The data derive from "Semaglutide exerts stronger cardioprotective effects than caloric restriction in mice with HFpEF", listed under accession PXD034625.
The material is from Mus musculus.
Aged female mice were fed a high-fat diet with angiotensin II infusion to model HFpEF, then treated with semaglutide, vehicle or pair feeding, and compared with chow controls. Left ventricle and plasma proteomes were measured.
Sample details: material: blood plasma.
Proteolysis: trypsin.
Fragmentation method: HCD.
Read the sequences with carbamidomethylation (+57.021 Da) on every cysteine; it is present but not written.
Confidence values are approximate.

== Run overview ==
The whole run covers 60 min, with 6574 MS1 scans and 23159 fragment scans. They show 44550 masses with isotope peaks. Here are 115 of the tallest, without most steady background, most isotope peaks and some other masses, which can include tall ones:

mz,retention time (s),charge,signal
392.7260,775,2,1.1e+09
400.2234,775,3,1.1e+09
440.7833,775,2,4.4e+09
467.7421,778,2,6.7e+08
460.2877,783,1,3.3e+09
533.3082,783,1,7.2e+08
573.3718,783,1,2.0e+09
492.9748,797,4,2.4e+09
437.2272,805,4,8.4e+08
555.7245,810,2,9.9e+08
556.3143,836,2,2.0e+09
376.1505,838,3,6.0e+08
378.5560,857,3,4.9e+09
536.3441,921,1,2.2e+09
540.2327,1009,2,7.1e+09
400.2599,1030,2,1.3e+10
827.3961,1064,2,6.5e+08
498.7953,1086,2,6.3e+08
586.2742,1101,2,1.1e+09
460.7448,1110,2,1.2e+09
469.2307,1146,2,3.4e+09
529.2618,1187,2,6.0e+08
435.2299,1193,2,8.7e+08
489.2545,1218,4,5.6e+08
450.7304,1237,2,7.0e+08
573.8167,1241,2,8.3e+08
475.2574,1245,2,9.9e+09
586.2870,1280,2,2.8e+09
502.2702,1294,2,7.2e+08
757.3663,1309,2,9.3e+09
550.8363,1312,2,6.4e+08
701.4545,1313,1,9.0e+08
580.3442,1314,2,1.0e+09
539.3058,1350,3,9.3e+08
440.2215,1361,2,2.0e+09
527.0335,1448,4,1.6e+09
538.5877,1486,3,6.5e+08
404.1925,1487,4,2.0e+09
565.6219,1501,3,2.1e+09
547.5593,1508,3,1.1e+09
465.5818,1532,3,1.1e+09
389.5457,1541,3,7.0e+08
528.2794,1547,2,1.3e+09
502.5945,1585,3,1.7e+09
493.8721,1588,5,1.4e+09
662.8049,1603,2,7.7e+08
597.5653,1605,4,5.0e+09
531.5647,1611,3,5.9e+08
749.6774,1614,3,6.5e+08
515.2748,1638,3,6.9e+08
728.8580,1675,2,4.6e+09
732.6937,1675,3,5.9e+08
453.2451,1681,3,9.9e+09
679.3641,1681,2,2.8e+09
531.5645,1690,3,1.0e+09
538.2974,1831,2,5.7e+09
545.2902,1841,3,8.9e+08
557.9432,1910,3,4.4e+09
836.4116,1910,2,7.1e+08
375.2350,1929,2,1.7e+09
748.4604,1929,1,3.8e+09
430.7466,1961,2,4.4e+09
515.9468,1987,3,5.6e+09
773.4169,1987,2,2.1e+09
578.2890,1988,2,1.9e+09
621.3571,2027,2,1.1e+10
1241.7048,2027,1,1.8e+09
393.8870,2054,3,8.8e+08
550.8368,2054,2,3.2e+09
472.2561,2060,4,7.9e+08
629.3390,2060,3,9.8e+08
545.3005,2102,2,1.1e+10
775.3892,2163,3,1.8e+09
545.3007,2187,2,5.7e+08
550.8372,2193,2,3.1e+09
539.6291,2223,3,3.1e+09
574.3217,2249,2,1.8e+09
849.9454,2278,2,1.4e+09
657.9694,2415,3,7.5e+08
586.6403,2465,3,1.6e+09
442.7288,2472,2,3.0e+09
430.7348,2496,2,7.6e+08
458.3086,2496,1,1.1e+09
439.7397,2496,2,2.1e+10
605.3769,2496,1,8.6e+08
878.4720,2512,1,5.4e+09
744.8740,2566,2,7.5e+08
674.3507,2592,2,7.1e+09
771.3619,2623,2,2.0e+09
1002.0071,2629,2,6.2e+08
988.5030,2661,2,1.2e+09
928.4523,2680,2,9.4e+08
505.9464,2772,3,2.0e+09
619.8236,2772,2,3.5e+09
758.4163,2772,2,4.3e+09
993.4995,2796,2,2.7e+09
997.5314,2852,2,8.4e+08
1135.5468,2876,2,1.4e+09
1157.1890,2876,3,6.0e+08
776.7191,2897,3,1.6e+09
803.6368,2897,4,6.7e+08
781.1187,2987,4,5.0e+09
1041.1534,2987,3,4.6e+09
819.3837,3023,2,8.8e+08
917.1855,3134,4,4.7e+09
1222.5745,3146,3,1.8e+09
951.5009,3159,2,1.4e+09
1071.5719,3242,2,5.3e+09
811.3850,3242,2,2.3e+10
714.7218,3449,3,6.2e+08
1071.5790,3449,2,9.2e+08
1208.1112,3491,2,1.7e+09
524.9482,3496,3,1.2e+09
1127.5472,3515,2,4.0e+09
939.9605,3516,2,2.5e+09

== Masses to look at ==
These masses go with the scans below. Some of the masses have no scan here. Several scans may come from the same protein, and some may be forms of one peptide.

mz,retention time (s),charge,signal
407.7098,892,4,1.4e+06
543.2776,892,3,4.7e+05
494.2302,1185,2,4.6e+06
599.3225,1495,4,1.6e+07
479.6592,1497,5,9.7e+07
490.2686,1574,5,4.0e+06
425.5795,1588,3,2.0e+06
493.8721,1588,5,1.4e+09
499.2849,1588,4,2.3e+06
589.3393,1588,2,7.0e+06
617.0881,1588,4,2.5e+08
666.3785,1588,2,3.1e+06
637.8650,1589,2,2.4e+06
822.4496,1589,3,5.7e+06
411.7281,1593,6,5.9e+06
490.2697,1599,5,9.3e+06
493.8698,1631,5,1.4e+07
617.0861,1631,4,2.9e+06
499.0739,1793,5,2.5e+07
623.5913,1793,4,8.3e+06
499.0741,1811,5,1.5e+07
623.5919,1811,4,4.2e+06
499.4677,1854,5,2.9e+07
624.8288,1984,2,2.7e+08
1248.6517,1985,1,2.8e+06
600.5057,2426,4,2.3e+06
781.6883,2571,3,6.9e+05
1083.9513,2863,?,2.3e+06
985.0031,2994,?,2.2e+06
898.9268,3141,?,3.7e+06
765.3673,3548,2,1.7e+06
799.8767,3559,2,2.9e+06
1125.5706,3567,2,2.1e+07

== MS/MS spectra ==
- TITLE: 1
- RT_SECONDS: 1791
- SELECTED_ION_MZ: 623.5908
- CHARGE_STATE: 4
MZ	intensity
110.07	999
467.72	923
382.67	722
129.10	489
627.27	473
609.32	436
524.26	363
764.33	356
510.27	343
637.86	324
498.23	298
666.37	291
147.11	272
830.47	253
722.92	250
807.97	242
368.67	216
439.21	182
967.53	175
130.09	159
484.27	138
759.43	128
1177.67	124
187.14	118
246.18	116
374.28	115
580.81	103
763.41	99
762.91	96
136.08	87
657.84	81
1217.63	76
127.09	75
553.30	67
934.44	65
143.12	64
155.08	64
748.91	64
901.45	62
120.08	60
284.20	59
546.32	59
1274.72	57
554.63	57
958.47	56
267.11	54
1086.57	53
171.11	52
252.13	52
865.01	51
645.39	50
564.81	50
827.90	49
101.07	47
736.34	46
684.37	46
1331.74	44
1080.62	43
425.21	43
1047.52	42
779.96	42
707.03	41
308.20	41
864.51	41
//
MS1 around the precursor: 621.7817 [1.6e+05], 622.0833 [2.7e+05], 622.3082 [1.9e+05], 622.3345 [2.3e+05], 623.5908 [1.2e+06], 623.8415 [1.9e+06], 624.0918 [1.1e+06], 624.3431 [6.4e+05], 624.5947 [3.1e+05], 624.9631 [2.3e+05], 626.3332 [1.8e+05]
Assigned peaks:
* 110.07 = imm(H)
* 127.09 = int GP-CO
* 129.10 = y1-H2O
* 130.09 = y1-NH3
* 143.12 = int LG-CO
* 147.11 = y1
* 155.08 = int GP
* 171.11 = int LG
* 246.18 = y2
* 252.13 = int GPP
* 267.11 = int EH
* 284.20 = int LGI
* 308.20 = int PPI
* 374.28 = y3
* 382.67 = b6++
* 439.21 = b7++
* 467.72 = b8++
* 484.27 = y9++
* 498.23 = b4
* 524.26 = b9++
* 546.32 = y5
* 554.63 = b15+++
* 580.81 = b10++
* 609.32 = b11++
* 627.27 = b5
* 637.86 = y12++
* 645.39 = y6
* 657.84 = b12++
* 666.37 = y13++
* 722.92 = y14++
* 736.34 = a6
* 759.43 = y7
* 762.91 = b14++
* 763.41 = b14++ 13C
* 764.33 = b6
* 807.97 = y16++
* 830.47 = y8
* 864.51 = y17++
* 865.01 = y17++ 13C
* 934.44 = b8
* 967.53 = y9
* 1047.52 = b9
* 1080.62 = y10
* 1177.67 = y11
* 1217.63 = b11
* 1274.72 = y12
* 1331.74 = y13
Proposed sequence: (+26)-RAEDEHLGILGPPIHANVGDKVK (0.80)

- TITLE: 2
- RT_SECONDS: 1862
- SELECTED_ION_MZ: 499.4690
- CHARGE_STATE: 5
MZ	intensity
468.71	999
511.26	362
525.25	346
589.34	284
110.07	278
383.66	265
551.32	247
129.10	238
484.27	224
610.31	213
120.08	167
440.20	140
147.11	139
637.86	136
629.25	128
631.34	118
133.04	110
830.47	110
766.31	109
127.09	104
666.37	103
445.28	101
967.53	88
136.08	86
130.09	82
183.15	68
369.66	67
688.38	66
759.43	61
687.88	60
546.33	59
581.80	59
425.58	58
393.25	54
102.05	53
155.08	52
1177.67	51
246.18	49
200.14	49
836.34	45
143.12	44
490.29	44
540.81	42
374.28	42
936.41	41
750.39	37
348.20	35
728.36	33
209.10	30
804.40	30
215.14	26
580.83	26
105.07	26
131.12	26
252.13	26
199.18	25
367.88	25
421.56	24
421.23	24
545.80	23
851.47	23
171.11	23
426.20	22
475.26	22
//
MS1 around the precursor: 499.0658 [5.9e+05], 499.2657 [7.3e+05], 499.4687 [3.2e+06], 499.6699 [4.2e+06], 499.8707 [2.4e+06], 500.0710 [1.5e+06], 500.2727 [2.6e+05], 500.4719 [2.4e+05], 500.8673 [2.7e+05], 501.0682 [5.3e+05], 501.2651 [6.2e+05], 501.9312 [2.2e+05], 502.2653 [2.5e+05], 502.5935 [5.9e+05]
Assigned peaks:
* 102.05 = imm(E)
* 110.07 = imm(H)
* 127.09 = int GP-CO
* 129.10 = y1-H2O
* 130.09 = y1-NH3
* 143.12 = int LG-CO
* 147.11 = y1
* 155.08 = int GP
* 171.11 = int LG
* 209.10 = int HA
* 246.18 = y2
* 252.13 = int GPP
* 348.20 = int PIH
* 374.28 = y3
* 383.66 = b6++
* 425.58 = y12+++
* 440.20 = b7++
* 468.71 = b8++
* 475.26 = y9-H2O++
* 484.27 = y9++
* 525.25 = b9++
* 540.81 = y10++
* 546.33 = y5
* 581.80 = b10++
* 589.34 = y11++
* 610.31 = b11++
* 629.25 = b5
* 637.86 = y12++
* 666.37 = y13++
* 759.43 = y7
* 766.31 = b6
* 830.47 = y8
* 936.41 = b8
* 967.53 = y9
* 1177.67 = y11
Proposed sequence: (fo)-RAEDEHLGILGPPIHANVGDKVK (0.80)

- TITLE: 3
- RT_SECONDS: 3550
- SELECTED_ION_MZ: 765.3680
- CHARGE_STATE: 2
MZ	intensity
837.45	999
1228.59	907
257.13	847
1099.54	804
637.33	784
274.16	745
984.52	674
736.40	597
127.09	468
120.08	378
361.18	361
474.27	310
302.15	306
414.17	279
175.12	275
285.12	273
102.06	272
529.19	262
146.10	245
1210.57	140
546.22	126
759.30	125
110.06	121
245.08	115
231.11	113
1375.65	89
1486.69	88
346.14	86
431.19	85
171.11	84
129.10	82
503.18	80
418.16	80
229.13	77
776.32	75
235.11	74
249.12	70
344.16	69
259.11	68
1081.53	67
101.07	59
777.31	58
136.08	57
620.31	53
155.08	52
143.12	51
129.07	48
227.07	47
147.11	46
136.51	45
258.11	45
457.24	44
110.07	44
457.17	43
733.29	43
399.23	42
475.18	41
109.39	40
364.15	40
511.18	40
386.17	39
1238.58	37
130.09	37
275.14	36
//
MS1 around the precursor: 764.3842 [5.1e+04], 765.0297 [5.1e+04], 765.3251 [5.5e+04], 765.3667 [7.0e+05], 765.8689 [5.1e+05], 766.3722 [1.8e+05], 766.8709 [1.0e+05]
Assigned peaks:
* 101.07 = imm(Q)
* 102.06 = imm(E)
* 120.08 = imm(F)
* 127.09 = a1
* 136.08 = imm(Y)
* 143.12 = int LG-CO
* 155.08 = b1
* 171.11 = int LG
* 175.12 = y1
* 227.07 = int ED-H2O
* 231.11 = int FT-H2O
* 245.08 = int ED
* 249.12 = int FT
* 274.16 = a2
* 285.12 = b2-NH3
* 302.15 = b2
* 344.16 = y3-NH3
* 346.14 = int DFT-H2O
* 361.18 = y3
* 364.15 = int DFT
* 414.17 = b3-NH3
* 431.19 = b3
* 457.24 = y4-NH3
* 474.27 = y4
* 529.19 = b4-NH3
* 546.22 = b4
* 620.31 = y5-NH3
* 637.33 = y5
* 736.40 = y6
* 776.32 = b6-H2O
* 777.31 = b6-NH3
* 837.45 = y7
* 984.52 = y8
* 1081.53 = y9-H2O
* 1099.54 = y9
* 1210.57 = y10-H2O
* 1228.59 = y10
* 1375.65 = y11
Proposed sequence: (+26)-QFEDFTVYLGER (0.85)

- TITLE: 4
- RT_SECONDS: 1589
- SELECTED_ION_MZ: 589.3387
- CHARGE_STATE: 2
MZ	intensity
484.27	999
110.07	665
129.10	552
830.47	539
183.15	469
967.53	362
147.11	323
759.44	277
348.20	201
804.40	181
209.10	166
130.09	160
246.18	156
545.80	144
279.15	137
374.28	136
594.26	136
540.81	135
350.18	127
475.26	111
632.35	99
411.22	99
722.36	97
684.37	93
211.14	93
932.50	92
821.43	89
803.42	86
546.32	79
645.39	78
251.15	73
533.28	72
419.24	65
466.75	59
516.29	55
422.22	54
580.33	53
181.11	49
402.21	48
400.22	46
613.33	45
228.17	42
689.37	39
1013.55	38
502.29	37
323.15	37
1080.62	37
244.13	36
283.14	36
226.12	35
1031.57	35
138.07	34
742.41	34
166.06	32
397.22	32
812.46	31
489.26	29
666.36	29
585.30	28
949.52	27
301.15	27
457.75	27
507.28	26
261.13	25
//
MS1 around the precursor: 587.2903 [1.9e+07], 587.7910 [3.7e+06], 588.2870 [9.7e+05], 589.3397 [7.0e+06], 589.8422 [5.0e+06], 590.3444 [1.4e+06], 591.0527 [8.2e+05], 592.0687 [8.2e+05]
Assigned peaks:
* 110.07 = imm(H)
* 129.10 = y1-H2O
* 130.09 = y1-NH3
* 147.11 = y1
* 181.11 = int HA-CO
* 183.15 = a2
* 209.10 = int HA
* 211.14 = b2
* 228.17 = y2-H2O
* 244.13 = int DK
* 246.18 = y2
* 251.15 = int IH
* 301.15 = int GDK
* 323.15 = int HAN
* 348.20 = b3
* 374.28 = y3
* 400.22 = int VGDK
* 419.24 = b4
* 422.22 = int HANV
* 457.75 = b9-H2O++
* 466.75 = b9++
* 475.26 = y9-H2O++
* 484.27 = y9++
* 507.28 = b10-H2O++
* 516.29 = b10++
* 533.28 = b5
* 540.81 = y10++
* 546.32 = y5
* 580.33 = prec-H2O++
* 632.35 = b6
* 645.39 = y6
* 689.37 = b7
* 742.41 = y7-NH3
* 759.44 = y7
* 804.40 = b8
* 812.46 = y8-H2O
* 830.47 = y8
* 932.50 = b9
* 949.52 = y9-H2O
* 967.53 = y9
* 1013.55 = b10-H2O
* 1031.57 = b10
* 1080.62 = y10
Proposed sequence: PIHANVGDKVK (0.99)

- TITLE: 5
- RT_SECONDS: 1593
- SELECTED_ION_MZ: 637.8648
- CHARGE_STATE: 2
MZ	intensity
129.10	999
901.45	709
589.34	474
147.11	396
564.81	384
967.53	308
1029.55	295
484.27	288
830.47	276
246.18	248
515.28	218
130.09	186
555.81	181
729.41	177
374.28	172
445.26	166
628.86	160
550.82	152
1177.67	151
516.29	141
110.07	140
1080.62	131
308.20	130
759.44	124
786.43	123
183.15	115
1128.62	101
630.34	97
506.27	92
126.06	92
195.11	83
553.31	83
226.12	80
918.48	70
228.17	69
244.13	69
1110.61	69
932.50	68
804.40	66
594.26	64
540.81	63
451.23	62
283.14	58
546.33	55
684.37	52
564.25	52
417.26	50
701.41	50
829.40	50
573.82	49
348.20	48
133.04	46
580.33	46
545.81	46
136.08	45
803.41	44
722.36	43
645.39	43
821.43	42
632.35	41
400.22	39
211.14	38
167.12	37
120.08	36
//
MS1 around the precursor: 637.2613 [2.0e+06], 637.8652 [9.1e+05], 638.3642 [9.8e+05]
Relative to scan 4, the neutral mass is about 97.05 Da heavier. The two peak together, so the shorter may have broken off the longer in the ion source. Shared peaks include scan 4's y5, y6, y7, y8, y9, y9++, y10 and y10++. Moved by the same mass: that scan's b2 to 308.20 (b3 here), b3 to 445.26 (b4 here), b4 to 516.29 (b5 here), b5 to 630.34 (b6 here), b6 to 729.41 (b7 here).
Assigned peaks:
* 110.07 = imm(H)
* 129.10 = y1-H2O
* 130.09 = y1-NH3
* 147.11 = y1
* 167.12 = a2
* 183.15 = int PI-CO
* 195.11 = b2
* 211.14 = int PI
* 228.17 = y2-H2O
* 244.13 = int DK
* 246.18 = y2
* 308.20 = b3
* 348.20 = int PIH
* 374.28 = y3
* 400.22 = int VGDK
* 417.26 = a4
* 445.26 = b4
* 451.23 = b9++
* 484.27 = y9++
* 506.27 = b10-H2O++
* 515.28 = b10++
* 516.29 = b5
* 540.81 = y10++
* 546.33 = y5
* 555.81 = b11-H2O++
* 564.81 = b11++
* 580.33 = y11-H2O++
* 589.34 = y11++
* 628.86 = prec-H2O++
* 630.34 = b6
* 632.35 = int PIHANV
* 645.39 = y6
* 701.41 = a7
* 729.41 = b7
* 759.44 = y7
* 786.43 = b8
* 830.47 = y8
* 901.45 = b9
* 967.53 = y9
* 1029.55 = b10
* 1080.62 = y10
* 1110.61 = b11-H2O
* 1128.62 = b11
* 1177.67 = y11
Proposed sequence: PPIHANVGDKVK (0.99)

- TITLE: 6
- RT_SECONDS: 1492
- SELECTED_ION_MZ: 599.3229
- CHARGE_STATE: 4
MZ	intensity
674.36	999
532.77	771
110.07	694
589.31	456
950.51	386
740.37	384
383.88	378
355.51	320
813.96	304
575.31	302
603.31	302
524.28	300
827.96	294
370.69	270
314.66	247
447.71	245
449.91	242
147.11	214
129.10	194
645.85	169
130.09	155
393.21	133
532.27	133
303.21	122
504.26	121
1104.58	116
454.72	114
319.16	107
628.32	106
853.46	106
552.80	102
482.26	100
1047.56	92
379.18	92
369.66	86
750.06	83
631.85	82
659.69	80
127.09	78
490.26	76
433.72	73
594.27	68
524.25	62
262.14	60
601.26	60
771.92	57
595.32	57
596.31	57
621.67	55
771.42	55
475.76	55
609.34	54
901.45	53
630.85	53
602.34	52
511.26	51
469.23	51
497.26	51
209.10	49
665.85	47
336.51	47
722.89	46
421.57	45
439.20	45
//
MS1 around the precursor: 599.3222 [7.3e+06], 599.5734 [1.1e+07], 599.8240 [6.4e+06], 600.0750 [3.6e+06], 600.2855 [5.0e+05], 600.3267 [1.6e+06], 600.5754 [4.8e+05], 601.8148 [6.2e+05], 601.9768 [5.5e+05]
Assigned peaks:
* 110.07 = imm(H)
* 129.10 = y1-H2O
* 130.09 = y1-NH3
* 147.11 = y1
* 209.10 = int HA
* 262.14 = y2
* 314.66 = b5++
* 319.16 = y3
* 336.51 = b8+++
* 355.51 = b9+++
* 370.69 = y7++
* 379.18 = b6++
* 393.21 = b10+++
* 439.20 = b7-NH3++
* 447.71 = b7++
* 449.91 = b12+++
* 475.76 = y9++
* 482.26 = b13+++
* 504.26 = b8++
* 524.25 = b9-NH3++
* 524.28 = y10++
* 532.27 = y5
* 532.77 = b9++
* 552.80 = y11++
* 589.31 = b10++
* 603.31 = y6
* 609.34 = y12++
* 621.67 = b17+++
* 628.32 = b5
* 645.85 = b11++
* 659.69 = b18+++
* 665.85 = b12-NH3++
* 674.36 = b12++
* 722.89 = b13++
* 740.37 = y7
* 750.06 = b21+++
* 771.42 = b14++
* 771.92 = b14++ 13C
* 827.96 = b15++
* 853.46 = y8
* 950.51 = y9
* 1047.56 = y10
* 1104.58 = y11
Proposed sequence: RRAEDEHLGILGPPIHANVGDK (0.99)

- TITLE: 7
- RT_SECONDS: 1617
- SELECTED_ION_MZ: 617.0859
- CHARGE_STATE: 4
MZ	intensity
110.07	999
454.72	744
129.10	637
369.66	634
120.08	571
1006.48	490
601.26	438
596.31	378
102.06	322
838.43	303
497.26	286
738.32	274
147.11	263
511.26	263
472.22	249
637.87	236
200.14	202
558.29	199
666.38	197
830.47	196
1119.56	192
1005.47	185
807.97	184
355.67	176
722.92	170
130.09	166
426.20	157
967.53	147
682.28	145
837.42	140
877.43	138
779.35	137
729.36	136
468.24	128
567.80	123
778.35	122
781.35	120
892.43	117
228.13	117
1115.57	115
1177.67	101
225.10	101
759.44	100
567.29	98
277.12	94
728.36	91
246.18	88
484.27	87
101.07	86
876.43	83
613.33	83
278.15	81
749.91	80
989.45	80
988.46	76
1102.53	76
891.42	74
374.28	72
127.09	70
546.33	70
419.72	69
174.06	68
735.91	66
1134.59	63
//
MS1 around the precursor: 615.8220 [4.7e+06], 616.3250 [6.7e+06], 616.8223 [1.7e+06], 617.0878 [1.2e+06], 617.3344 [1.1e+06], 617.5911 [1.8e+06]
Compared with scan 5, the neutral mass is about 1190.60 Da heavier. The two peak together, so the shorter may have broken off the longer in the ion source. Shared peaks include that scan's y2, y3, y5, y7, y8, y9, y9++ and y11.
Assigned peaks:
* 102.06 = imm(E)
* 110.07 = imm(H)
* 129.10 = y1-H2O
* 130.09 = y1-NH3
* 147.11 = y1
* 246.18 = y2
* 369.66 = b6++
* 374.28 = y3
* 426.20 = b7++
* 454.72 = b8++
* 472.22 = b4
* 484.27 = y9++
* 511.26 = b9++
* 546.33 = y5
* 567.80 = b10++
* 596.31 = b11++
* 601.26 = b5
* 637.87 = y12++
* 666.38 = y13++
* 722.92 = y14++
* 738.32 = b6
* 749.91 = b14++
* 759.44 = y7
* 807.97 = y16++
* 830.47 = y8
* 967.53 = y9
* 1134.59 = b10
* 1177.67 = y11
Proposed sequence: RAEDEHLGILGPPIHANVGDKVK (0.99)

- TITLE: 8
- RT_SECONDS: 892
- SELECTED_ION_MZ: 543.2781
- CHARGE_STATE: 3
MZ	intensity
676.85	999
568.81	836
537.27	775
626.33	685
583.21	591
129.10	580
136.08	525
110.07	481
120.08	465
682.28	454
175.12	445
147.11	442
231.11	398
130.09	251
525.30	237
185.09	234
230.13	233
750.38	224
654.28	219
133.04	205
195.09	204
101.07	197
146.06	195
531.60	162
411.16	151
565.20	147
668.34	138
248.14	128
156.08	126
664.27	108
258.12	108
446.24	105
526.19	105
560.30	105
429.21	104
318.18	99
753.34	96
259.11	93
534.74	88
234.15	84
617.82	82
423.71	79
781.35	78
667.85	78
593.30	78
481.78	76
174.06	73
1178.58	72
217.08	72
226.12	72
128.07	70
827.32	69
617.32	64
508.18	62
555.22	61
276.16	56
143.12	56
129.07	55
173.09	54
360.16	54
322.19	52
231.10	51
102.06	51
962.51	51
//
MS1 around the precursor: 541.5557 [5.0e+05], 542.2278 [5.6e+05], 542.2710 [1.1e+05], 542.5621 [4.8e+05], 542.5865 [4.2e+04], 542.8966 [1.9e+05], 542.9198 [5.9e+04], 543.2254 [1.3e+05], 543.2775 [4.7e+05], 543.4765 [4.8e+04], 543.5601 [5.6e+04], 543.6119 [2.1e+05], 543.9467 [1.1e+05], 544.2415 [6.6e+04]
Assigned peaks:
* 101.07 = a1
* 102.06 = imm(E)
* 120.08 = imm(F)
* 175.12 = y1
* 217.08 = int TD
* 248.14 = a2
* 258.12 = b2-H2O
* 259.11 = b2-NH3
* 360.16 = b3-NH3
* 481.78 = y7++
* 525.30 = y8++
* 537.27 = prec-H2O+++
* 560.30 = y9-NH3++
* 568.81 = y9++
* 617.32 = y10-H2O++
* 617.82 = y10-NH3++
* 626.33 = y10++
* 667.85 = y11-H2O++
* 668.34 = y11-NH3++
* 676.85 = y11++
* 750.38 = y12++
Proposed sequence: QFTDSSFREQVKR (0.99)

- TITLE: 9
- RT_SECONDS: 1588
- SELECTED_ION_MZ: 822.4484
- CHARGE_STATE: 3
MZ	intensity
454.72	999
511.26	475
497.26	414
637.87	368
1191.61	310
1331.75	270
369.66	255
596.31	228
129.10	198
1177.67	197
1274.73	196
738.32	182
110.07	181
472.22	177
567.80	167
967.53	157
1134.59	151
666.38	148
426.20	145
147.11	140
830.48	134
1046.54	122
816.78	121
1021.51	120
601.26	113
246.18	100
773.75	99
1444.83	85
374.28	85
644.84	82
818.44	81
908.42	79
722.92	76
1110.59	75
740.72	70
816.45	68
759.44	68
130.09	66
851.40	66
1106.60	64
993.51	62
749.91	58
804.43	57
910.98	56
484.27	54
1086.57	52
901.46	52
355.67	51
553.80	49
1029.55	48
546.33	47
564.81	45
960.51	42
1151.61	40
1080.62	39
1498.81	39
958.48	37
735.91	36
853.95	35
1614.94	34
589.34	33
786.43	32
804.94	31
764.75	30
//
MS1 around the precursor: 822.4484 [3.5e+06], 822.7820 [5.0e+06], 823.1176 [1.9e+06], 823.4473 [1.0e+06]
The same neutral mass as scan 7, at another charge and at about the same time. Recurring here: that scan's y7, y8, y9, y9++, y11, y12++, y13++ and y14++.
Assigned peaks:
* 110.07 = imm(H)
* 129.10 = y1-H2O
* 130.09 = y1-NH3
* 147.11 = y1
* 246.18 = y2
* 369.66 = b6++
* 374.28 = y3
* 426.20 = b7++
* 454.72 = b8++
* 472.22 = b4
* 484.27 = y9++
* 511.26 = b9++
* 546.33 = y5
* 567.80 = b10++
* 589.34 = y11++
* 596.31 = b11++
* 601.26 = b5
* 637.87 = y12++
* 644.84 = b12++
* 666.38 = y13++
* 722.92 = y14++
* 738.32 = b6
* 749.91 = b14++
* 759.44 = y7
* 816.45 = prec-H2O+++
* 816.78 = prec-NH3+++
* 818.44 = b15++
* 830.48 = y8
* 851.40 = b7
* 853.95 = b16++
* 908.42 = b8
* 910.98 = b17++
* 960.51 = b18++
* 967.53 = y9
* 993.51 = a9
* 1021.51 = b9
* 1046.54 = b20++
* 1080.62 = y10
* 1106.60 = a10
* 1110.59 = b21++
* 1134.59 = b10
* 1151.61 = b22-NH3++
* 1177.67 = y11
* 1191.61 = b11
* 1274.73 = y12
* 1331.75 = y13
* 1444.83 = y14
* 1498.81 = b14
* 1614.94 = y16
Proposed sequence: RAEDEHLGILGPPIHANVGDKVK (0.99)

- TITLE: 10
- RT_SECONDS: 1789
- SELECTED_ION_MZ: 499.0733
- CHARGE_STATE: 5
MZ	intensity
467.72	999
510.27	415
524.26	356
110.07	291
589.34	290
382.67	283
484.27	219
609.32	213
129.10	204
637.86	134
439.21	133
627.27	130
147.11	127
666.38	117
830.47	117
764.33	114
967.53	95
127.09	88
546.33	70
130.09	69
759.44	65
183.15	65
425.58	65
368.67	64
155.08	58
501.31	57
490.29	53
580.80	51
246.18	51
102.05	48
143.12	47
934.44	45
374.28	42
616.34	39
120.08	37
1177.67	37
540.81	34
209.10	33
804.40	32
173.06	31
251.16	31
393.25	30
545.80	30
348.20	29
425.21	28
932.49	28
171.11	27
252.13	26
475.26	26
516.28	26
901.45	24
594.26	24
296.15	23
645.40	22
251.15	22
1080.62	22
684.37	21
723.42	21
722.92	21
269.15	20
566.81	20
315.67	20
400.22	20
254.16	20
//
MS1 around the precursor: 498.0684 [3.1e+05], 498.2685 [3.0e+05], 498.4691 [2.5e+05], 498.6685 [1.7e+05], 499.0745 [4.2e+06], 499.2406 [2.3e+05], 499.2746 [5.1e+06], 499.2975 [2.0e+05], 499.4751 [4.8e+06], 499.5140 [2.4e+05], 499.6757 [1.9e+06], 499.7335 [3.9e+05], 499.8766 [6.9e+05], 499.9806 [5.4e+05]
Relative to scan 9, the neutral mass is about 26.01 Da heavier. Shared peaks include scan 9's y9, y9++, y10, y11, y11++, y12++, y13++ and y14++. Moved by the same mass, divided by the ion's charge: that scan's b5 to 627.27, b6 to 764.33, b6++ to 382.67, b7++ to 439.21, b8 to 934.44.
Assigned peaks:
* 102.05 = imm(E)
* 110.07 = imm(H)
* 127.09 = int GP-CO
* 129.10 = y1-H2O
* 130.09 = y1-NH3
* 143.12 = int LG-CO
* 147.11 = y1
* 155.08 = int GP
* 171.11 = int LG
* 173.06 = int GD
* 209.10 = int HA
* 246.18 = y2
* 251.15 = int HL
* 252.13 = int GPP
* 254.16 = b2
* 348.20 = int PIH
* 374.28 = y3
* 382.67 = b6++
* 400.22 = int VGDK
* 425.58 = y12+++
* 439.21 = b7++
* 467.72 = b8++
* 475.26 = y9-H2O++
* 484.27 = y9++
* 524.26 = b9++
* 540.81 = y10++
* 546.33 = y5
* 580.80 = b10++
* 589.34 = y11++
* 609.32 = b11++
* 627.27 = b5
* 637.86 = y12++
* 645.40 = y6
* 666.38 = y13++
* 722.92 = y14++
* 723.42 = y14++ 13C
* 759.44 = y7
* 764.33 = b6
* 830.47 = y8
* 934.44 = b8
* 967.53 = y9
* 1080.62 = y10
* 1177.67 = y11
Proposed sequence: (+26)-RAEDEHLGILGPPIHANVGDKVK (0.85)

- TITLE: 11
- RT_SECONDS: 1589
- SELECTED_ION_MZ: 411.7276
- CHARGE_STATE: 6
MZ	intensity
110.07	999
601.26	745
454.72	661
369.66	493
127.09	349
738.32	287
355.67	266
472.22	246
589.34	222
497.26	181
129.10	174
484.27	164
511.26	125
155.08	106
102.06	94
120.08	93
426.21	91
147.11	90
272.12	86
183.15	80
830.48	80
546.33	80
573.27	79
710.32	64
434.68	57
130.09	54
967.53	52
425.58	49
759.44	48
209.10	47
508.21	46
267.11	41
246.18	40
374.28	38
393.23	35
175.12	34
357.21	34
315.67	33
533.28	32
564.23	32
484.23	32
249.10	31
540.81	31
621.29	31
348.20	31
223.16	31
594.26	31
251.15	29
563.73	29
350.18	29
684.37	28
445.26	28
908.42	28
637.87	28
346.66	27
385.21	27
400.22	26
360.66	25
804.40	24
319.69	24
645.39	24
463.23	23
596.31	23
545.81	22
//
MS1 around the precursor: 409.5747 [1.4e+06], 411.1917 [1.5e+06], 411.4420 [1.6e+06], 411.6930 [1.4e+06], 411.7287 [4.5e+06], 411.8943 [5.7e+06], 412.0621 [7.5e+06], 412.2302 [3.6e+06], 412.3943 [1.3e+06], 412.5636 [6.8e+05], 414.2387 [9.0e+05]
Same neutral mass as scan 9, in a different charge state and at about the same time. Shared peaks include that scan's y3, y5, y7, y8, y9, y9++, y11++ and y12++.
Assigned peaks:
* 102.06 = imm(E)
* 110.07 = imm(H)
* 127.09 = int GP-CO
* 129.10 = y1-H2O
* 130.09 = y1-NH3
* 147.11 = y1
* 155.08 = int GP
* 209.10 = int HA
* 223.16 = int HL-CO
* 246.18 = y2
* 249.10 = int EH-H2O
* 251.15 = int HL
* 267.11 = int EH
* 272.12 = int VGD
* 348.20 = int PIH
* 360.66 = b6-H2O++
* 369.66 = b6++
* 374.28 = y3
* 393.23 = y11+++
* 400.22 = int VGDK
* 425.58 = y12+++
* 426.21 = b7++
* 445.26 = int PPIH
* 454.72 = b8++
* 472.22 = b4
* 484.27 = y9++
* 511.26 = b9++
* 533.28 = int PIHAN
* 540.81 = y10++
* 546.33 = y5
* 573.27 = a5
* 589.34 = y11++
* 596.31 = b11++
* 601.26 = b5
* 637.87 = y12++
* 645.39 = y6
* 710.32 = a6
* 738.32 = b6
* 759.44 = y7
* 830.48 = y8
* 908.42 = b8
* 967.53 = y9
Proposed sequence: RAEDEHLGILGPPIHANVGDKVK (0.99)

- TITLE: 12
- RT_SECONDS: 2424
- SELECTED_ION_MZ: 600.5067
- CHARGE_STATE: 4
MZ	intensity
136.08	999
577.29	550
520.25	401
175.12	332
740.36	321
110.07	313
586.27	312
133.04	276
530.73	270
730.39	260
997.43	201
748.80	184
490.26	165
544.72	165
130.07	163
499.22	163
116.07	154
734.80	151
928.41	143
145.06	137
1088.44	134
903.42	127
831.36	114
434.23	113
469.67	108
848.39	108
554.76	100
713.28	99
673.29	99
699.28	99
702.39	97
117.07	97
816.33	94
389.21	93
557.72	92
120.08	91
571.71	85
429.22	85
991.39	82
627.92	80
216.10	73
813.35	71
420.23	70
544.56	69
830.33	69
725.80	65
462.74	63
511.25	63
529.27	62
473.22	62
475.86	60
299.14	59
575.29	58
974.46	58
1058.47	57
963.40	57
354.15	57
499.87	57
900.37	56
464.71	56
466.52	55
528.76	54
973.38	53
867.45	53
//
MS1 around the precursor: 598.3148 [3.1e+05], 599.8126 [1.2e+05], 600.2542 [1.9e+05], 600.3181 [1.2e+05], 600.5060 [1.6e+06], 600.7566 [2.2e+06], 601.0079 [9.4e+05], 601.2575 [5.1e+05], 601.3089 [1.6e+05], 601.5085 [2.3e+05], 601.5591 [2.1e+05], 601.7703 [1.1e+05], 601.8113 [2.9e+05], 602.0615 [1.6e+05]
Assigned peaks: no assignments
Proposed sequence: unidentified

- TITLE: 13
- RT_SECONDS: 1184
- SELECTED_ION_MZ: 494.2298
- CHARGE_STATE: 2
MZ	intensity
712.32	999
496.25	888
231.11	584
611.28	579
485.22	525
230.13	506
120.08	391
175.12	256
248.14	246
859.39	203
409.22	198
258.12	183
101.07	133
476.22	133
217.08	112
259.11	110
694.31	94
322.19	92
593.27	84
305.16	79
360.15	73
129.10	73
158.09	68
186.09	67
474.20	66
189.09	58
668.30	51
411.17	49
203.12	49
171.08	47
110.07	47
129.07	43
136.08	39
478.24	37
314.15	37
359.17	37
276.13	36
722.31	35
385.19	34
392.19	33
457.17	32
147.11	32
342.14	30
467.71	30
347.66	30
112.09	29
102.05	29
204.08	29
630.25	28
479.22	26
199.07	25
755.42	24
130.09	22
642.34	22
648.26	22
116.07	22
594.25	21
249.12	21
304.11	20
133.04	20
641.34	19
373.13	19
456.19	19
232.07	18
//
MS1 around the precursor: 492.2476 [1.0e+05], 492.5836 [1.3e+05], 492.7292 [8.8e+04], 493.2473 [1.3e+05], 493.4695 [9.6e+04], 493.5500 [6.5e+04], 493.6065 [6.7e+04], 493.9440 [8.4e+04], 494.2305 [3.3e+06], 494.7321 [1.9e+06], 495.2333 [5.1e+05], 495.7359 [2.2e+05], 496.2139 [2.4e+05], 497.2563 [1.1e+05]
Assigned peaks:
* 101.07 = a1
* 112.09 = imm(R-NH3)
* 120.08 = imm(F)
* 158.09 = y1-NH3
* 175.12 = y1
* 189.09 = int TD-CO
* 199.07 = int TD-H2O
* 217.08 = int TD
* 231.11 = int FT-H2O
* 248.14 = a2
* 249.12 = int FT
* 258.12 = b2-H2O
* 259.11 = b2-NH3
* 276.13 = b2
* 304.11 = int TDS
* 305.16 = y2-NH3
* 322.19 = y2
* 347.66 = y6-H2O++
* 359.17 = b3-H2O
* 360.15 = b3-NH3
* 392.19 = y3-NH3
* 409.22 = y3
* 474.20 = b4-H2O
* 478.24 = y4-H2O
* 479.22 = y4-NH3
* 485.22 = prec-H2O++
* 496.25 = y4
* 593.27 = y5-H2O
* 594.25 = y5-NH3
* 611.28 = y5
* 648.26 = b6-H2O
* 694.31 = y6-H2O
* 712.32 = y6
* 859.39 = y7
Proposed sequence: QFTDSSFR (0.99)

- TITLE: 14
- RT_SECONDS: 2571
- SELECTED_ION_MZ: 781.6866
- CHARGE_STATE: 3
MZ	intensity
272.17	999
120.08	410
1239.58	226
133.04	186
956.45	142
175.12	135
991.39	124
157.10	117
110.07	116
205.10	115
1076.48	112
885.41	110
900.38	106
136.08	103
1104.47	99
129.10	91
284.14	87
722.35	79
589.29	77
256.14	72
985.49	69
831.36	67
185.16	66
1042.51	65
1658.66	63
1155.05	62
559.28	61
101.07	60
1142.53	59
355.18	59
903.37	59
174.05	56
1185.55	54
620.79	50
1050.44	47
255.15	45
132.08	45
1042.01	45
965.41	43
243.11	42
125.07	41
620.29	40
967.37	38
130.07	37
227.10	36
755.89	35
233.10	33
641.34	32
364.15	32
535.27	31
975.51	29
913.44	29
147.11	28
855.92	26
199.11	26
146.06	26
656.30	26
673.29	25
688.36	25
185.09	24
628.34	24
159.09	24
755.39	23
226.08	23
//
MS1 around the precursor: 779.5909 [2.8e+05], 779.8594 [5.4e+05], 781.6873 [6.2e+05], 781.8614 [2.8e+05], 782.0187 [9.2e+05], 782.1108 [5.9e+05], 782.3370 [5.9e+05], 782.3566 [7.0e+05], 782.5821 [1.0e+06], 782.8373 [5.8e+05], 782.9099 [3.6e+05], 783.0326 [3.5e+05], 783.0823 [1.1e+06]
Assigned peaks:
* 133.04 = imm(C(cam))
* 136.08 = imm(Y)
* 159.09 = imm(W)
* 175.12 = y1
* 355.18 = int PWA
* 559.28 = y5
* 620.29 = y10++
* 620.79 = y10++ 13C
* 673.29 = b7
* 722.35 = y6
* 831.36 = b9
* 885.41 = y7
* 956.45 = y8
* 991.39 = b10
* 1076.48 = a11
* 1104.47 = b11
* 1142.53 = y9
* 1239.58 = y10
Proposed sequence: SGAGREDSACIPWAYYSTVD(-h2o)R (0.40) or SGAGREDSACIPWAYYST(-h2o)VDR (0.30) or SGAGREDSACIPWAYYS(-h2o)TVDR (0.20)

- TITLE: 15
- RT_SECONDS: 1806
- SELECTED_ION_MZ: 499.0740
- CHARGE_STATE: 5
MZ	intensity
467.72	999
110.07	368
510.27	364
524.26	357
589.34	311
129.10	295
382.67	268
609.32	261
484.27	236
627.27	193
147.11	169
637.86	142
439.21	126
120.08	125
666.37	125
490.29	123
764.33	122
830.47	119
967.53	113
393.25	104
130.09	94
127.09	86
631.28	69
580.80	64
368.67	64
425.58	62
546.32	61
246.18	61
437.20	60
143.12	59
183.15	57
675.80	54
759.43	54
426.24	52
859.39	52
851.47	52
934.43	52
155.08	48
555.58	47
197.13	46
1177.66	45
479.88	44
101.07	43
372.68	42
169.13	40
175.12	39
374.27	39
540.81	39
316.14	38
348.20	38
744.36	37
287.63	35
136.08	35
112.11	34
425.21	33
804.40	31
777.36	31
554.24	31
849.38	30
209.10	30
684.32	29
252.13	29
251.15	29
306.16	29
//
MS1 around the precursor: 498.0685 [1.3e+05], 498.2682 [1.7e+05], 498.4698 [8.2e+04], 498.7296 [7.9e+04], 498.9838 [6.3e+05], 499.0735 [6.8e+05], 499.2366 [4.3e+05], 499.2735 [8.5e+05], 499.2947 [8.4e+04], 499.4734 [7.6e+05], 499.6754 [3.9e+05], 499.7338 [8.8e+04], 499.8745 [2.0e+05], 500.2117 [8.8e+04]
Same precursor as scan 10 and at about the same time. The peaks in common include scan 10's y9, y9++, y10++, y11, y11++, y12++, y12+++ and y13++.
Assigned peaks:
* 110.07 = imm(H)
* 127.09 = int GP-CO
* 129.10 = y1-H2O
* 130.09 = y1-NH3
* 147.11 = y1
* 155.08 = int GP
* 209.10 = int HA
* 246.18 = y2
* 251.15 = int HL
* 252.13 = int GPP
* 348.20 = int PIH
* 374.27 = y3
* 382.67 = b6++
* 425.58 = y12+++
* 439.21 = b7++
* 467.72 = b8++
* 484.27 = y9++
* 524.26 = b9++
* 540.81 = y10++
* 546.32 = y5
* 580.80 = b10++
* 589.34 = y11++
* 609.32 = b11++
* 627.27 = b5
* 637.86 = y12++
* 666.37 = y13++
* 759.43 = y7
* 764.33 = b6
* 830.47 = y8
* 934.43 = b8
* 967.53 = y9
* 1177.66 = y11
Proposed sequence: (+26)-RAEDEHLGILGPPIHANVGDKVK (0.80)

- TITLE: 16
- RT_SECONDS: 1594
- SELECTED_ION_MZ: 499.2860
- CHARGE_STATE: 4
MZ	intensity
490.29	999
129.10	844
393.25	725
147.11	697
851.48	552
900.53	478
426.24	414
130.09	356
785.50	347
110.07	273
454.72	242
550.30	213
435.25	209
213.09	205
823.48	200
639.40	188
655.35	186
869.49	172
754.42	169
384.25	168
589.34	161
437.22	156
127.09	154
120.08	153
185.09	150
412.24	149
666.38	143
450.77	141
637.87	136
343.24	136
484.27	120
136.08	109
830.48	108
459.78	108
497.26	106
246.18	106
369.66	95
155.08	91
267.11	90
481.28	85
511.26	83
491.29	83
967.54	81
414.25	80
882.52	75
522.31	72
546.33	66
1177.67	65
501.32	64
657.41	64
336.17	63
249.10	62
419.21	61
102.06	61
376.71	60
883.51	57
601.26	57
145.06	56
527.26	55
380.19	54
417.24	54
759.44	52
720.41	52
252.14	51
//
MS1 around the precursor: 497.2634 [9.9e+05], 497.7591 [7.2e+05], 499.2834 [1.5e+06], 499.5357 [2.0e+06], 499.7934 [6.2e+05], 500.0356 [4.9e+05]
Relative to scan 7, the neutral mass is about 471.20 Da lighter. The two peak together, so the shorter may have broken off the longer in the ion source. The peaks in common include that scan's y5, y7, y8, y9, y9++, y11, y12++ and y13++.
Assigned peaks:
* 102.06 = a1
* 110.07 = imm(H)
* 129.10 = y1-H2O
* 130.09 = y1-NH3
* 147.11 = y1
* 246.18 = y2
* 249.10 = b2-H2O
* 252.14 = int GPP
* 267.11 = b2
* 380.19 = b3
* 419.21 = b4-H2O
* 437.22 = b4
* 484.27 = y9++
* 522.31 = a5
* 546.33 = y5
* 550.30 = b5
* 589.34 = y11++
* 637.87 = y12++
* 666.38 = y13++
* 720.41 = b7
* 759.44 = y7
* 830.48 = y8
* 967.54 = y9
* 1177.67 = y11
Proposed sequence: EHLGILGPPIHANVGDKVK (0.99)

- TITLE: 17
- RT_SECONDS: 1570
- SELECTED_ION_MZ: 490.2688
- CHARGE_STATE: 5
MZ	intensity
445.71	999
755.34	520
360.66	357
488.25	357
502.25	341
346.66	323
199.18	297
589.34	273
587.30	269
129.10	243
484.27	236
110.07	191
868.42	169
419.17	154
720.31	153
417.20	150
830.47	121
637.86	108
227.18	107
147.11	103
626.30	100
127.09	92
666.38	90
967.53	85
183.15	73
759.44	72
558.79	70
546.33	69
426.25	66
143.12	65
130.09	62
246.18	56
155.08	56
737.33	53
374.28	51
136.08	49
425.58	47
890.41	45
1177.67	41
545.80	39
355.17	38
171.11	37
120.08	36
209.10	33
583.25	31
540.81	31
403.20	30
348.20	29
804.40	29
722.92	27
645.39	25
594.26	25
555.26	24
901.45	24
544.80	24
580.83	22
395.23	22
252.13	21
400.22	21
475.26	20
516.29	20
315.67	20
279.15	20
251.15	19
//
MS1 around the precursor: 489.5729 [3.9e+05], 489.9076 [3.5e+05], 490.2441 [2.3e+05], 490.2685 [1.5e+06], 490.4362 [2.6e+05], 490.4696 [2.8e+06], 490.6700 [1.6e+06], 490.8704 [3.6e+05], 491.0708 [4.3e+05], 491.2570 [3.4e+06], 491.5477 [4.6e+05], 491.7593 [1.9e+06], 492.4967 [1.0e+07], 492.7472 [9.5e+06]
Compared with scan 7, this peptide measures about 18.01 Da lighter. Recurring here: scan 7's y7, y8, y9, y9++, y11, y12++, y13++ and y14++. Shifted by that mass, divided by the ion's charge: scan 7's b5 to 583.25, b6 to 720.31, b6++ to 360.66, b7++ to 417.20, b8++ to 445.71.
Assigned peaks:
* 110.07 = imm(H)
* 127.09 = int GP-CO
* 129.10 = y1-H2O
* 130.09 = y1-NH3
* 143.12 = int LG-CO
* 147.11 = y1
* 155.08 = int GP
* 171.11 = int LG
* 199.18 = int IL-CO
* 209.10 = int HA
* 227.18 = int IL
* 246.18 = y2
* 251.15 = int HL
* 252.13 = int GPP
* 348.20 = int PIH
* 360.66 = b6++
* 374.28 = y3
* 400.22 = int VGDK
* 417.20 = b7++
* 425.58 = y12+++
* 445.71 = b8++
* 475.26 = y9-H2O++
* 484.27 = y9++
* 502.25 = b9++
* 540.81 = y10++
* 546.33 = y5
* 558.79 = b10++
* 583.25 = b5
* 587.30 = b11++
* 589.34 = y11++
* 637.86 = y12++
* 645.39 = y6
* 666.38 = y13++
* 720.31 = b6
* 722.92 = y14++
* 759.44 = y7
* 830.47 = y8
* 890.41 = b8
* 967.53 = y9
* 1177.67 = y11
Proposed sequence: RAED(-h2o)EHLGILGPPIHANVGDKVK (0.60) or RAE(-h2o)DEHLGILGPPIHANVGDKVK (0.15) or RAEDE(-h2o)HLGILGPPIHANVGDKVK (0.15)

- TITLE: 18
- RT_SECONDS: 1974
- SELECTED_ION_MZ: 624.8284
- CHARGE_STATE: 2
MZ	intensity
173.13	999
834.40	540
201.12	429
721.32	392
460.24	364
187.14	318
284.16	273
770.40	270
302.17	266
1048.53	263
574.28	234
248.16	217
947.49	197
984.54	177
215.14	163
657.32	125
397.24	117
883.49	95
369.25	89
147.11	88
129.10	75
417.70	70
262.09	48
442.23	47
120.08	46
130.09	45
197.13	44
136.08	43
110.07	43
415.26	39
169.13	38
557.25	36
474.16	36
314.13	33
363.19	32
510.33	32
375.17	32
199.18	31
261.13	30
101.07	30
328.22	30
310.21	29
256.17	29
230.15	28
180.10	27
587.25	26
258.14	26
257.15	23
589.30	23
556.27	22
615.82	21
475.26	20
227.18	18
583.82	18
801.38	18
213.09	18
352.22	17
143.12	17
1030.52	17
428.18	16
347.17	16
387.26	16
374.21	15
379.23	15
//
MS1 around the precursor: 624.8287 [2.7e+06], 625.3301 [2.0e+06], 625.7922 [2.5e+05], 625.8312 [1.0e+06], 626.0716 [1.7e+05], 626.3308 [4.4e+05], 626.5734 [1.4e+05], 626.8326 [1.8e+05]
Assigned peaks:
* 129.10 = y1-H2O
* 130.09 = y1-NH3
* 147.11 = y1
* 173.13 = a2
* 187.14 = int LT-CO
* 197.13 = int LT-H2O
* 199.18 = int LL-CO
* 201.12 = b2
* 213.09 = int PD
* 215.14 = int LT
* 227.18 = int LL
* 230.15 = y2-H2O
* 248.16 = y2
* 261.13 = int LM(ox)
* 262.09 = int M(ox)N
* 284.16 = b3-H2O
* 302.17 = b3
* 310.21 = int LTL-H2O
* 314.13 = int PDT
* 328.22 = int LTL
* 363.19 = y3
* 374.21 = int LLM(ox)
* 375.17 = int LM(ox)N
* 387.26 = a4
* 397.24 = b4-H2O
* 415.26 = b4
* 417.70 = y7++
* 428.18 = int NPDT
* 442.23 = y4-H2O
* 460.24 = y4
* 474.16 = int M(ox)NPD
* 475.26 = int TLLM(ox)
* 510.33 = b5-H2O
* 556.27 = y5-H2O
* 557.25 = y5-NH3
* 574.28 = y5
* 615.82 = prec-H2O++
* 657.32 = y6-CH4SO
* 721.32 = y6
* 770.40 = y7-CH4SO
* 834.40 = y7
* 883.49 = y8-CH4SO
* 947.49 = y8
* 984.54 = y9-CH4SO
* 1030.52 = y9-H2O
* 1048.53 = y9
Proposed sequence: SLTLLM(ox)NPDTK (0.99)

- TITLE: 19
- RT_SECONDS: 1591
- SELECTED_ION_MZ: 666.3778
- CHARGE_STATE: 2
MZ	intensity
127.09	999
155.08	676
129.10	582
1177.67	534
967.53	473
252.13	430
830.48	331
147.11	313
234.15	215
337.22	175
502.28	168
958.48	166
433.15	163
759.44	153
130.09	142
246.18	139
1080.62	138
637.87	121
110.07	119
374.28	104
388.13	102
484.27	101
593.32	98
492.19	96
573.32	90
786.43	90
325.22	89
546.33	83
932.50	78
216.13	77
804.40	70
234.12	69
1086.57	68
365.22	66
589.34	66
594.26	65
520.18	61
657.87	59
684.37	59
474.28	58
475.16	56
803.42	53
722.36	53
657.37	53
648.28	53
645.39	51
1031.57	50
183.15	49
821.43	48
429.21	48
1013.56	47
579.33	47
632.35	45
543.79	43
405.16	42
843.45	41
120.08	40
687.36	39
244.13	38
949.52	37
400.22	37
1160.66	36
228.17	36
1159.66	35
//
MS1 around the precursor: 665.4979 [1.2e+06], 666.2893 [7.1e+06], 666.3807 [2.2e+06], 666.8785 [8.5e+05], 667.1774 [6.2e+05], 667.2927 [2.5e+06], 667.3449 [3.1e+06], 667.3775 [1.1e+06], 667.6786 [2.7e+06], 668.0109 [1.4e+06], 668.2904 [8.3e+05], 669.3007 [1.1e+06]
Compared with scan 5, the neutral mass is about 57.03 Da heavier. The two peak together, so the shorter may have broken off the longer in the ion source. Recurring here: scan 5's y6, y7, y8, y9, y9++, y10, y11 and y11++. Moved by the same mass: scan 5's b2 to 252.13 (b3 here), b3 to 365.22 (b4 here), b4 to 502.28 (b5 here), b5 to 573.32 (b6 here), b6 to 687.36 (b7 here).
Assigned peaks:
* 110.07 = imm(H)
* 127.09 = a2
* 129.10 = y1-H2O
* 130.09 = y1-NH3
* 147.11 = y1
* 155.08 = b2
* 216.13 = int DK-CO
* 228.17 = y2-H2O
* 234.12 = b3-H2O
* 244.13 = int DK
* 246.18 = y2
* 252.13 = b3
* 337.22 = a4
* 365.22 = b4
* 374.28 = y3
* 400.22 = int VGDK
* 474.28 = a5
* 484.27 = y9++
* 502.28 = b5
* 543.79 = b11++
* 546.33 = y5
* 573.32 = b6
* 589.34 = y11++
* 593.32 = b12++
* 632.35 = int PIHANV
* 637.87 = y12++
* 645.39 = y6
* 657.37 = prec-H2O++
* 657.87 = prec-H2O++ 13C
* 687.36 = b7
* 759.44 = y7
* 786.43 = b8
* 830.48 = y8
* 843.45 = b9
* 949.52 = y9-H2O
* 958.48 = b10
* 967.53 = y9
* 1080.62 = y10
* 1086.57 = b11
* 1159.66 = y11-H2O
* 1160.66 = y11-H2O 13C
* 1177.67 = y11
Proposed sequence: GPPIHANVGDKVK (0.99)

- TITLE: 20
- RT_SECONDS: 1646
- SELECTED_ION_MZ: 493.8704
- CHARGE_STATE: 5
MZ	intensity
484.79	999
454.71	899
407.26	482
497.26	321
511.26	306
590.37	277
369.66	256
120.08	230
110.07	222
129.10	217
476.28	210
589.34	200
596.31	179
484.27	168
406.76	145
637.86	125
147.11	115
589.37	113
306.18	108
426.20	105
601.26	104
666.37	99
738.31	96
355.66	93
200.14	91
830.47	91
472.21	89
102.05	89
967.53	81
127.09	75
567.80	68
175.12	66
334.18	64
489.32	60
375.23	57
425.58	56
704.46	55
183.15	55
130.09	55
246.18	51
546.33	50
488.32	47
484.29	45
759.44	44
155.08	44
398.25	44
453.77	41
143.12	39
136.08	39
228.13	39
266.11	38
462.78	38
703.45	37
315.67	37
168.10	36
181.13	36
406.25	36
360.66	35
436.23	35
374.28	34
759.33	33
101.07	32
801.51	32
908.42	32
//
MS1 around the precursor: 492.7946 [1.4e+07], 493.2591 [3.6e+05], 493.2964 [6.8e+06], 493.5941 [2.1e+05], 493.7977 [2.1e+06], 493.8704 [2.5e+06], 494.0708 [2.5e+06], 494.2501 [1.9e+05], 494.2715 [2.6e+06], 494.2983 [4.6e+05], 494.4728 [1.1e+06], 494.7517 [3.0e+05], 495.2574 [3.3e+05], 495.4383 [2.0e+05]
Same neutral mass as scan 7, in a different charge state and at about the same time. Shared peaks include scan 7's y3, y5, y7, y8, y9, y9++, y12++ and y13++.
Assigned peaks:
* 102.05 = imm(E)
* 110.07 = imm(H)
* 127.09 = int GP-CO
* 129.10 = y1-H2O
* 130.09 = y1-NH3
* 147.11 = y1
* 155.08 = int GP
* 246.18 = y2
* 360.66 = b6-H2O++
* 369.66 = b6++
* 374.28 = y3
* 425.58 = y12+++
* 426.20 = b7++
* 454.71 = b8++
* 472.21 = b4
* 484.27 = y9++
* 511.26 = b9++
* 546.33 = y5
* 567.80 = b10++
* 589.34 = y11++
* 596.31 = b11++
* 601.26 = b5
* 637.86 = y12++
* 666.37 = y13++
* 738.31 = b6
* 759.44 = y7
* 830.47 = y8
* 908.42 = b8
* 967.53 = y9
Proposed sequence: RAEDEHLGILGPPIHANVGDKVK (0.99)

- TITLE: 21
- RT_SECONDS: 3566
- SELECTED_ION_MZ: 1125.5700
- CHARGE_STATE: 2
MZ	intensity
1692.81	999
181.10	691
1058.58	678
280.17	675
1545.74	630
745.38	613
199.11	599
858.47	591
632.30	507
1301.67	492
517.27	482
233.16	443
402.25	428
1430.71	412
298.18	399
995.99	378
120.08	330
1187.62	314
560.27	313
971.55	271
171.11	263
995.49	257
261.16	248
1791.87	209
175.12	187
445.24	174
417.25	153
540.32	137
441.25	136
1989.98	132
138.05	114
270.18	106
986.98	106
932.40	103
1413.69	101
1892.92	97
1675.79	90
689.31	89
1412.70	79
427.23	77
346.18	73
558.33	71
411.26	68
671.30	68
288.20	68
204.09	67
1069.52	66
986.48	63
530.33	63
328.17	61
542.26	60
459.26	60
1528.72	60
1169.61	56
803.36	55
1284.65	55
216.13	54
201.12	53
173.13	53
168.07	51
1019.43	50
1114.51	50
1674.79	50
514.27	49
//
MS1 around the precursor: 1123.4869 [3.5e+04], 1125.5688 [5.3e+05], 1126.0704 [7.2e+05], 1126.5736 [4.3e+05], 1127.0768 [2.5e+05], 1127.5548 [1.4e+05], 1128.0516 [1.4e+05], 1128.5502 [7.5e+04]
Assigned peaks:
* 120.08 = imm(F)
* 171.11 = int PT-CO
* 173.13 = int TV-CO
* 175.12 = y1
* 181.10 = int PT-H2O
* 199.11 = int PT
* 201.12 = int TV
* 233.16 = a2
* 261.16 = b2
* 280.17 = int PTV-H2O
* 288.20 = y2
* 298.18 = int PTV
* 328.17 = int FPT-H2O
* 346.18 = int FPT
* 402.25 = y3
* 441.25 = b4-H2O
* 445.24 = int FPTV
* 459.26 = b4
* 517.27 = y4
* 530.33 = a5
* 540.32 = b5-H2O
* 558.33 = b5
* 560.27 = int PTVFD
* 632.30 = y5
* 689.31 = int PTVFDE
* 745.38 = y6
* 858.47 = y7
* 971.55 = y8
* 986.48 = y17-H2O++
* 986.98 = y17-NH3++
* 995.49 = y17++
* 995.99 = y17++ 13C
* 1058.58 = y9
* 1169.61 = y10-H2O
* 1187.62 = y10
* 1284.65 = y11-NH3
* 1301.67 = y11
* 1412.70 = y12-H2O
* 1413.69 = y12-NH3
* 1430.71 = y12
* 1528.72 = y13-NH3
* 1545.74 = y13
* 1674.79 = y14-H2O
* 1675.79 = y14-NH3
* 1692.81 = y14
* 1791.87 = y15
* 1892.92 = y16
* 1989.98 = y17
Proposed sequence: LFPTVFDENESLLLDDNIR (0.99)

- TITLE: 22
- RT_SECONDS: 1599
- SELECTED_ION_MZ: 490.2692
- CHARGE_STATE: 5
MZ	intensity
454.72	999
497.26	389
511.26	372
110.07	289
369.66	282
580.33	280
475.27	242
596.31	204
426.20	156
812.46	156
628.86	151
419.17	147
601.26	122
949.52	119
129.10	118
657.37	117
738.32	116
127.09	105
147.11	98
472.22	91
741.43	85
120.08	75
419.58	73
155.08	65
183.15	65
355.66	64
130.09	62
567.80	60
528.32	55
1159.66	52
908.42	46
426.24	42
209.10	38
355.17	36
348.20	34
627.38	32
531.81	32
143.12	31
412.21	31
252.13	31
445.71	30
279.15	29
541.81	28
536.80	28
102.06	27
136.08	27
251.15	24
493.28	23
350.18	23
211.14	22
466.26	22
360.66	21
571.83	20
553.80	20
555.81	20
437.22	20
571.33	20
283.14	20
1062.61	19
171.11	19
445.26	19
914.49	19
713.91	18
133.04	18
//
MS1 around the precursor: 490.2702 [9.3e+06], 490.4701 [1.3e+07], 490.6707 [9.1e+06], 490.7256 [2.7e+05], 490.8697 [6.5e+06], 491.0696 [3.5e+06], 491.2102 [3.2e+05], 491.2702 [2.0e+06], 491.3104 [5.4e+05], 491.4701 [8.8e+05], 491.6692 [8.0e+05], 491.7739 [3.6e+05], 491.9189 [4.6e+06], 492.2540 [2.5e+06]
Relative to scan 7, this peptide measures about 18.00 Da lighter. Shared peaks include that scan's b6, b6++, b7++, b8++, b9++, b10++, b11++ and y1. Shifted by that mass, divided by the ion's charge: scan 7's y5 to 528.32, y7 to 741.43, y8 to 812.46, y9 to 949.52, y9++ to 475.27.
Assigned peaks:
* 102.06 = imm(E)
* 110.07 = imm(H)
* 127.09 = int GP-CO
* 129.10 = y1-H2O
* 130.09 = y1-NH3
* 143.12 = int LG-CO
* 147.11 = y1
* 155.08 = int GP
* 171.11 = int LG
* 183.15 = int PI-CO
* 209.10 = int HA
* 211.14 = int PI
* 251.15 = int HL
* 252.13 = int GPP
* 283.14 = int GD(-h2o)K
* 348.20 = int PIH
* 360.66 = b6-H2O++
* 369.66 = b6++
* 419.58 = y12+++
* 426.20 = b7++
* 437.22 = int EHLG
* 445.26 = int PPIH
* 445.71 = b8-H2O++
* 454.72 = b8++
* 466.26 = y9-H2O++
* 472.22 = b4
* 475.27 = y9++
* 511.26 = b9++
* 528.32 = y5
* 531.81 = y10++
* 567.80 = b10++
* 571.33 = y11-H2O++
* 571.83 = y11-NH3++
* 580.33 = y11++
* 596.31 = b11++
* 601.26 = b5
* 627.38 = y6
* 628.86 = y12++
* 657.37 = y13++
* 713.91 = y14++
* 738.32 = b6
* 741.43 = y7
* 812.46 = y8
* 908.42 = b8
* 949.52 = y9
* 1062.61 = y10
* 1159.66 = y11
Proposed sequence: RAEDEHLGILGPPIHANVGD(-h2o)KVK (0.85)

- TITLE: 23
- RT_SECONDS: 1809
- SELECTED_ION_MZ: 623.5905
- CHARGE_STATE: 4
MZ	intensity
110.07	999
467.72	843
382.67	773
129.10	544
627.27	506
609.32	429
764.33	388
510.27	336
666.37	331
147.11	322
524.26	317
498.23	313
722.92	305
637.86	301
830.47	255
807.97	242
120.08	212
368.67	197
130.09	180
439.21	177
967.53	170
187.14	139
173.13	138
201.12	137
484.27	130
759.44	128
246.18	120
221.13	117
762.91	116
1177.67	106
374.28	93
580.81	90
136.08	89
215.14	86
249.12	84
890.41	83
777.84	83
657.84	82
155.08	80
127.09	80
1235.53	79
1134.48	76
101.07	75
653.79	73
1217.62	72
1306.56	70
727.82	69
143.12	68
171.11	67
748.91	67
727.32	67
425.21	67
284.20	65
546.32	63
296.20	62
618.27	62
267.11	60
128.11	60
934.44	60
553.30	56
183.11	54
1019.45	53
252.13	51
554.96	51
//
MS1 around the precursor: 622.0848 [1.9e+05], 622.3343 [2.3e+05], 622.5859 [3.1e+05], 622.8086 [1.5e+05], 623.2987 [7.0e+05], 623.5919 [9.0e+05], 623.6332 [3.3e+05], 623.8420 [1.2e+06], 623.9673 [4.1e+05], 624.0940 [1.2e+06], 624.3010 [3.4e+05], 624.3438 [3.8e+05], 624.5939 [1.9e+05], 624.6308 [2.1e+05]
The same neutral mass as scan 10, in a different charge state and at about the same time. The peaks in common include that scan's y7, y8, y9, y9++, y11, y12++, y13++ and y14++.
Assigned peaks:
* 110.07 = imm(H)
* 127.09 = int GP-CO
* 129.10 = y1-H2O
* 130.09 = y1-NH3
* 143.12 = int LG-CO
* 147.11 = y1
* 155.08 = int GP
* 171.11 = int LG
* 246.18 = y2
* 252.13 = int GPP
* 267.11 = int EH
* 284.20 = int LGI
* 374.28 = y3
* 382.67 = b6++
* 439.21 = b7++
* 467.72 = b8++
* 484.27 = y9++
* 498.23 = b4
* 524.26 = b9++
* 546.32 = y5
* 580.81 = b10++
* 609.32 = b11++
* 627.27 = b5
* 637.86 = y12++
* 657.84 = b12++
* 666.37 = y13++
* 722.92 = y14++
* 759.44 = y7
* 762.91 = b14++
* 764.33 = b6
* 807.97 = y16++
* 830.47 = y8
* 934.44 = b8
* 967.53 = y9
* 1177.67 = y11
* 1217.62 = b11
Proposed sequence: (+26)-RAEDEHLGILGPPIHANVGDKVK (0.75)

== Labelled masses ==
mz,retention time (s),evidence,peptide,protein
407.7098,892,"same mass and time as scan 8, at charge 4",QFTDSSFREQVKR,Cp
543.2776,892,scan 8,QFTDSSFREQVKR,Cp
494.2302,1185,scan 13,QFTDSSFR,Cp
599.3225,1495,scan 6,RRAEDEHLGILGPPIHANVGDK,Cp
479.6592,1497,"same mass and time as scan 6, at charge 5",RRAEDEHLGILGPPIHANVGDK,Cp
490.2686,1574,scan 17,RAED(-h2o)EHLGILGPPIHANVGDKVK (site uncertain),Cp
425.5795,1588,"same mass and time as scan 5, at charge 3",PPIHANVGDKVK,Cp
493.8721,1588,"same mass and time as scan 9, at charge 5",RAEDEHLGILGPPIHANVGDKVK,Cp
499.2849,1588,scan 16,EHLGILGPPIHANVGDKVK,Cp
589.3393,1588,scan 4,PIHANVGDKVK,Cp
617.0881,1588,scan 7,RAEDEHLGILGPPIHANVGDKVK,Cp
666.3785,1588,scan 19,GPPIHANVGDKVK,Cp
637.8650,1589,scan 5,PPIHANVGDKVK,Cp
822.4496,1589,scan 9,RAEDEHLGILGPPIHANVGDKVK,Cp
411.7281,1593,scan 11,RAEDEHLGILGPPIHANVGDKVK,Cp
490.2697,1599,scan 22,RAEDEHLGILGPPIHANVGD(-h2o)KVK,Cp
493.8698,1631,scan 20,RAEDEHLGILGPPIHANVGDKVK,Cp
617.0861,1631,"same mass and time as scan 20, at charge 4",RAEDEHLGILGPPIHANVGDKVK,Cp
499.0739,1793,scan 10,(+26)-RAEDEHLGILGPPIHANVGDKVK,Cp
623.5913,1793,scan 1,(+26)-RAEDEHLGILGPPIHANVGDKVK (uncertain),"Cp, if the peptide is right"
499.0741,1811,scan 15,(+26)-RAEDEHLGILGPPIHANVGDKVK (uncertain),"Cp, if the peptide is right"
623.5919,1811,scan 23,(+26)-RAEDEHLGILGPPIHANVGDKVK (uncertain),"Cp, if the peptide is right"
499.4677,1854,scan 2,(fo)-RAEDEHLGILGPPIHANVGDKVK (uncertain),"Cp, if the peptide is right"
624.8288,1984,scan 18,SLTLLM(ox)NPDTK,Cp
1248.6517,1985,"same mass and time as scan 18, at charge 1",SLTLLM(ox)NPDTK,Cp
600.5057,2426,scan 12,unlabelled,-
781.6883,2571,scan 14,SGAGREDSACIPWAYYSTVD(-h2o)R (site uncertain),Cp
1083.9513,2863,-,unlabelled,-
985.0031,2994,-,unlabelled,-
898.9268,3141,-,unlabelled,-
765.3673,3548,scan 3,(+26)-QFEDFTVYLGER,Cp
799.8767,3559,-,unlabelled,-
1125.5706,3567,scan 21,LFPTVFDENESLLLDDNIR,Cp

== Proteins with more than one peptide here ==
- Scans 3, 4, 5, 6, 7, 8, 9, 10, 11, 13, 14, 16, 17, 18, 19, 20, 21 and 22: 12 peptides of Ceruloplasmin (Cp, Q61147). These scans cover residues 575-593, 677-687, 716-727, 781-816 and 860-880 of its 1061 residues. Scans 1, 2, 15 and 23 may belong here too.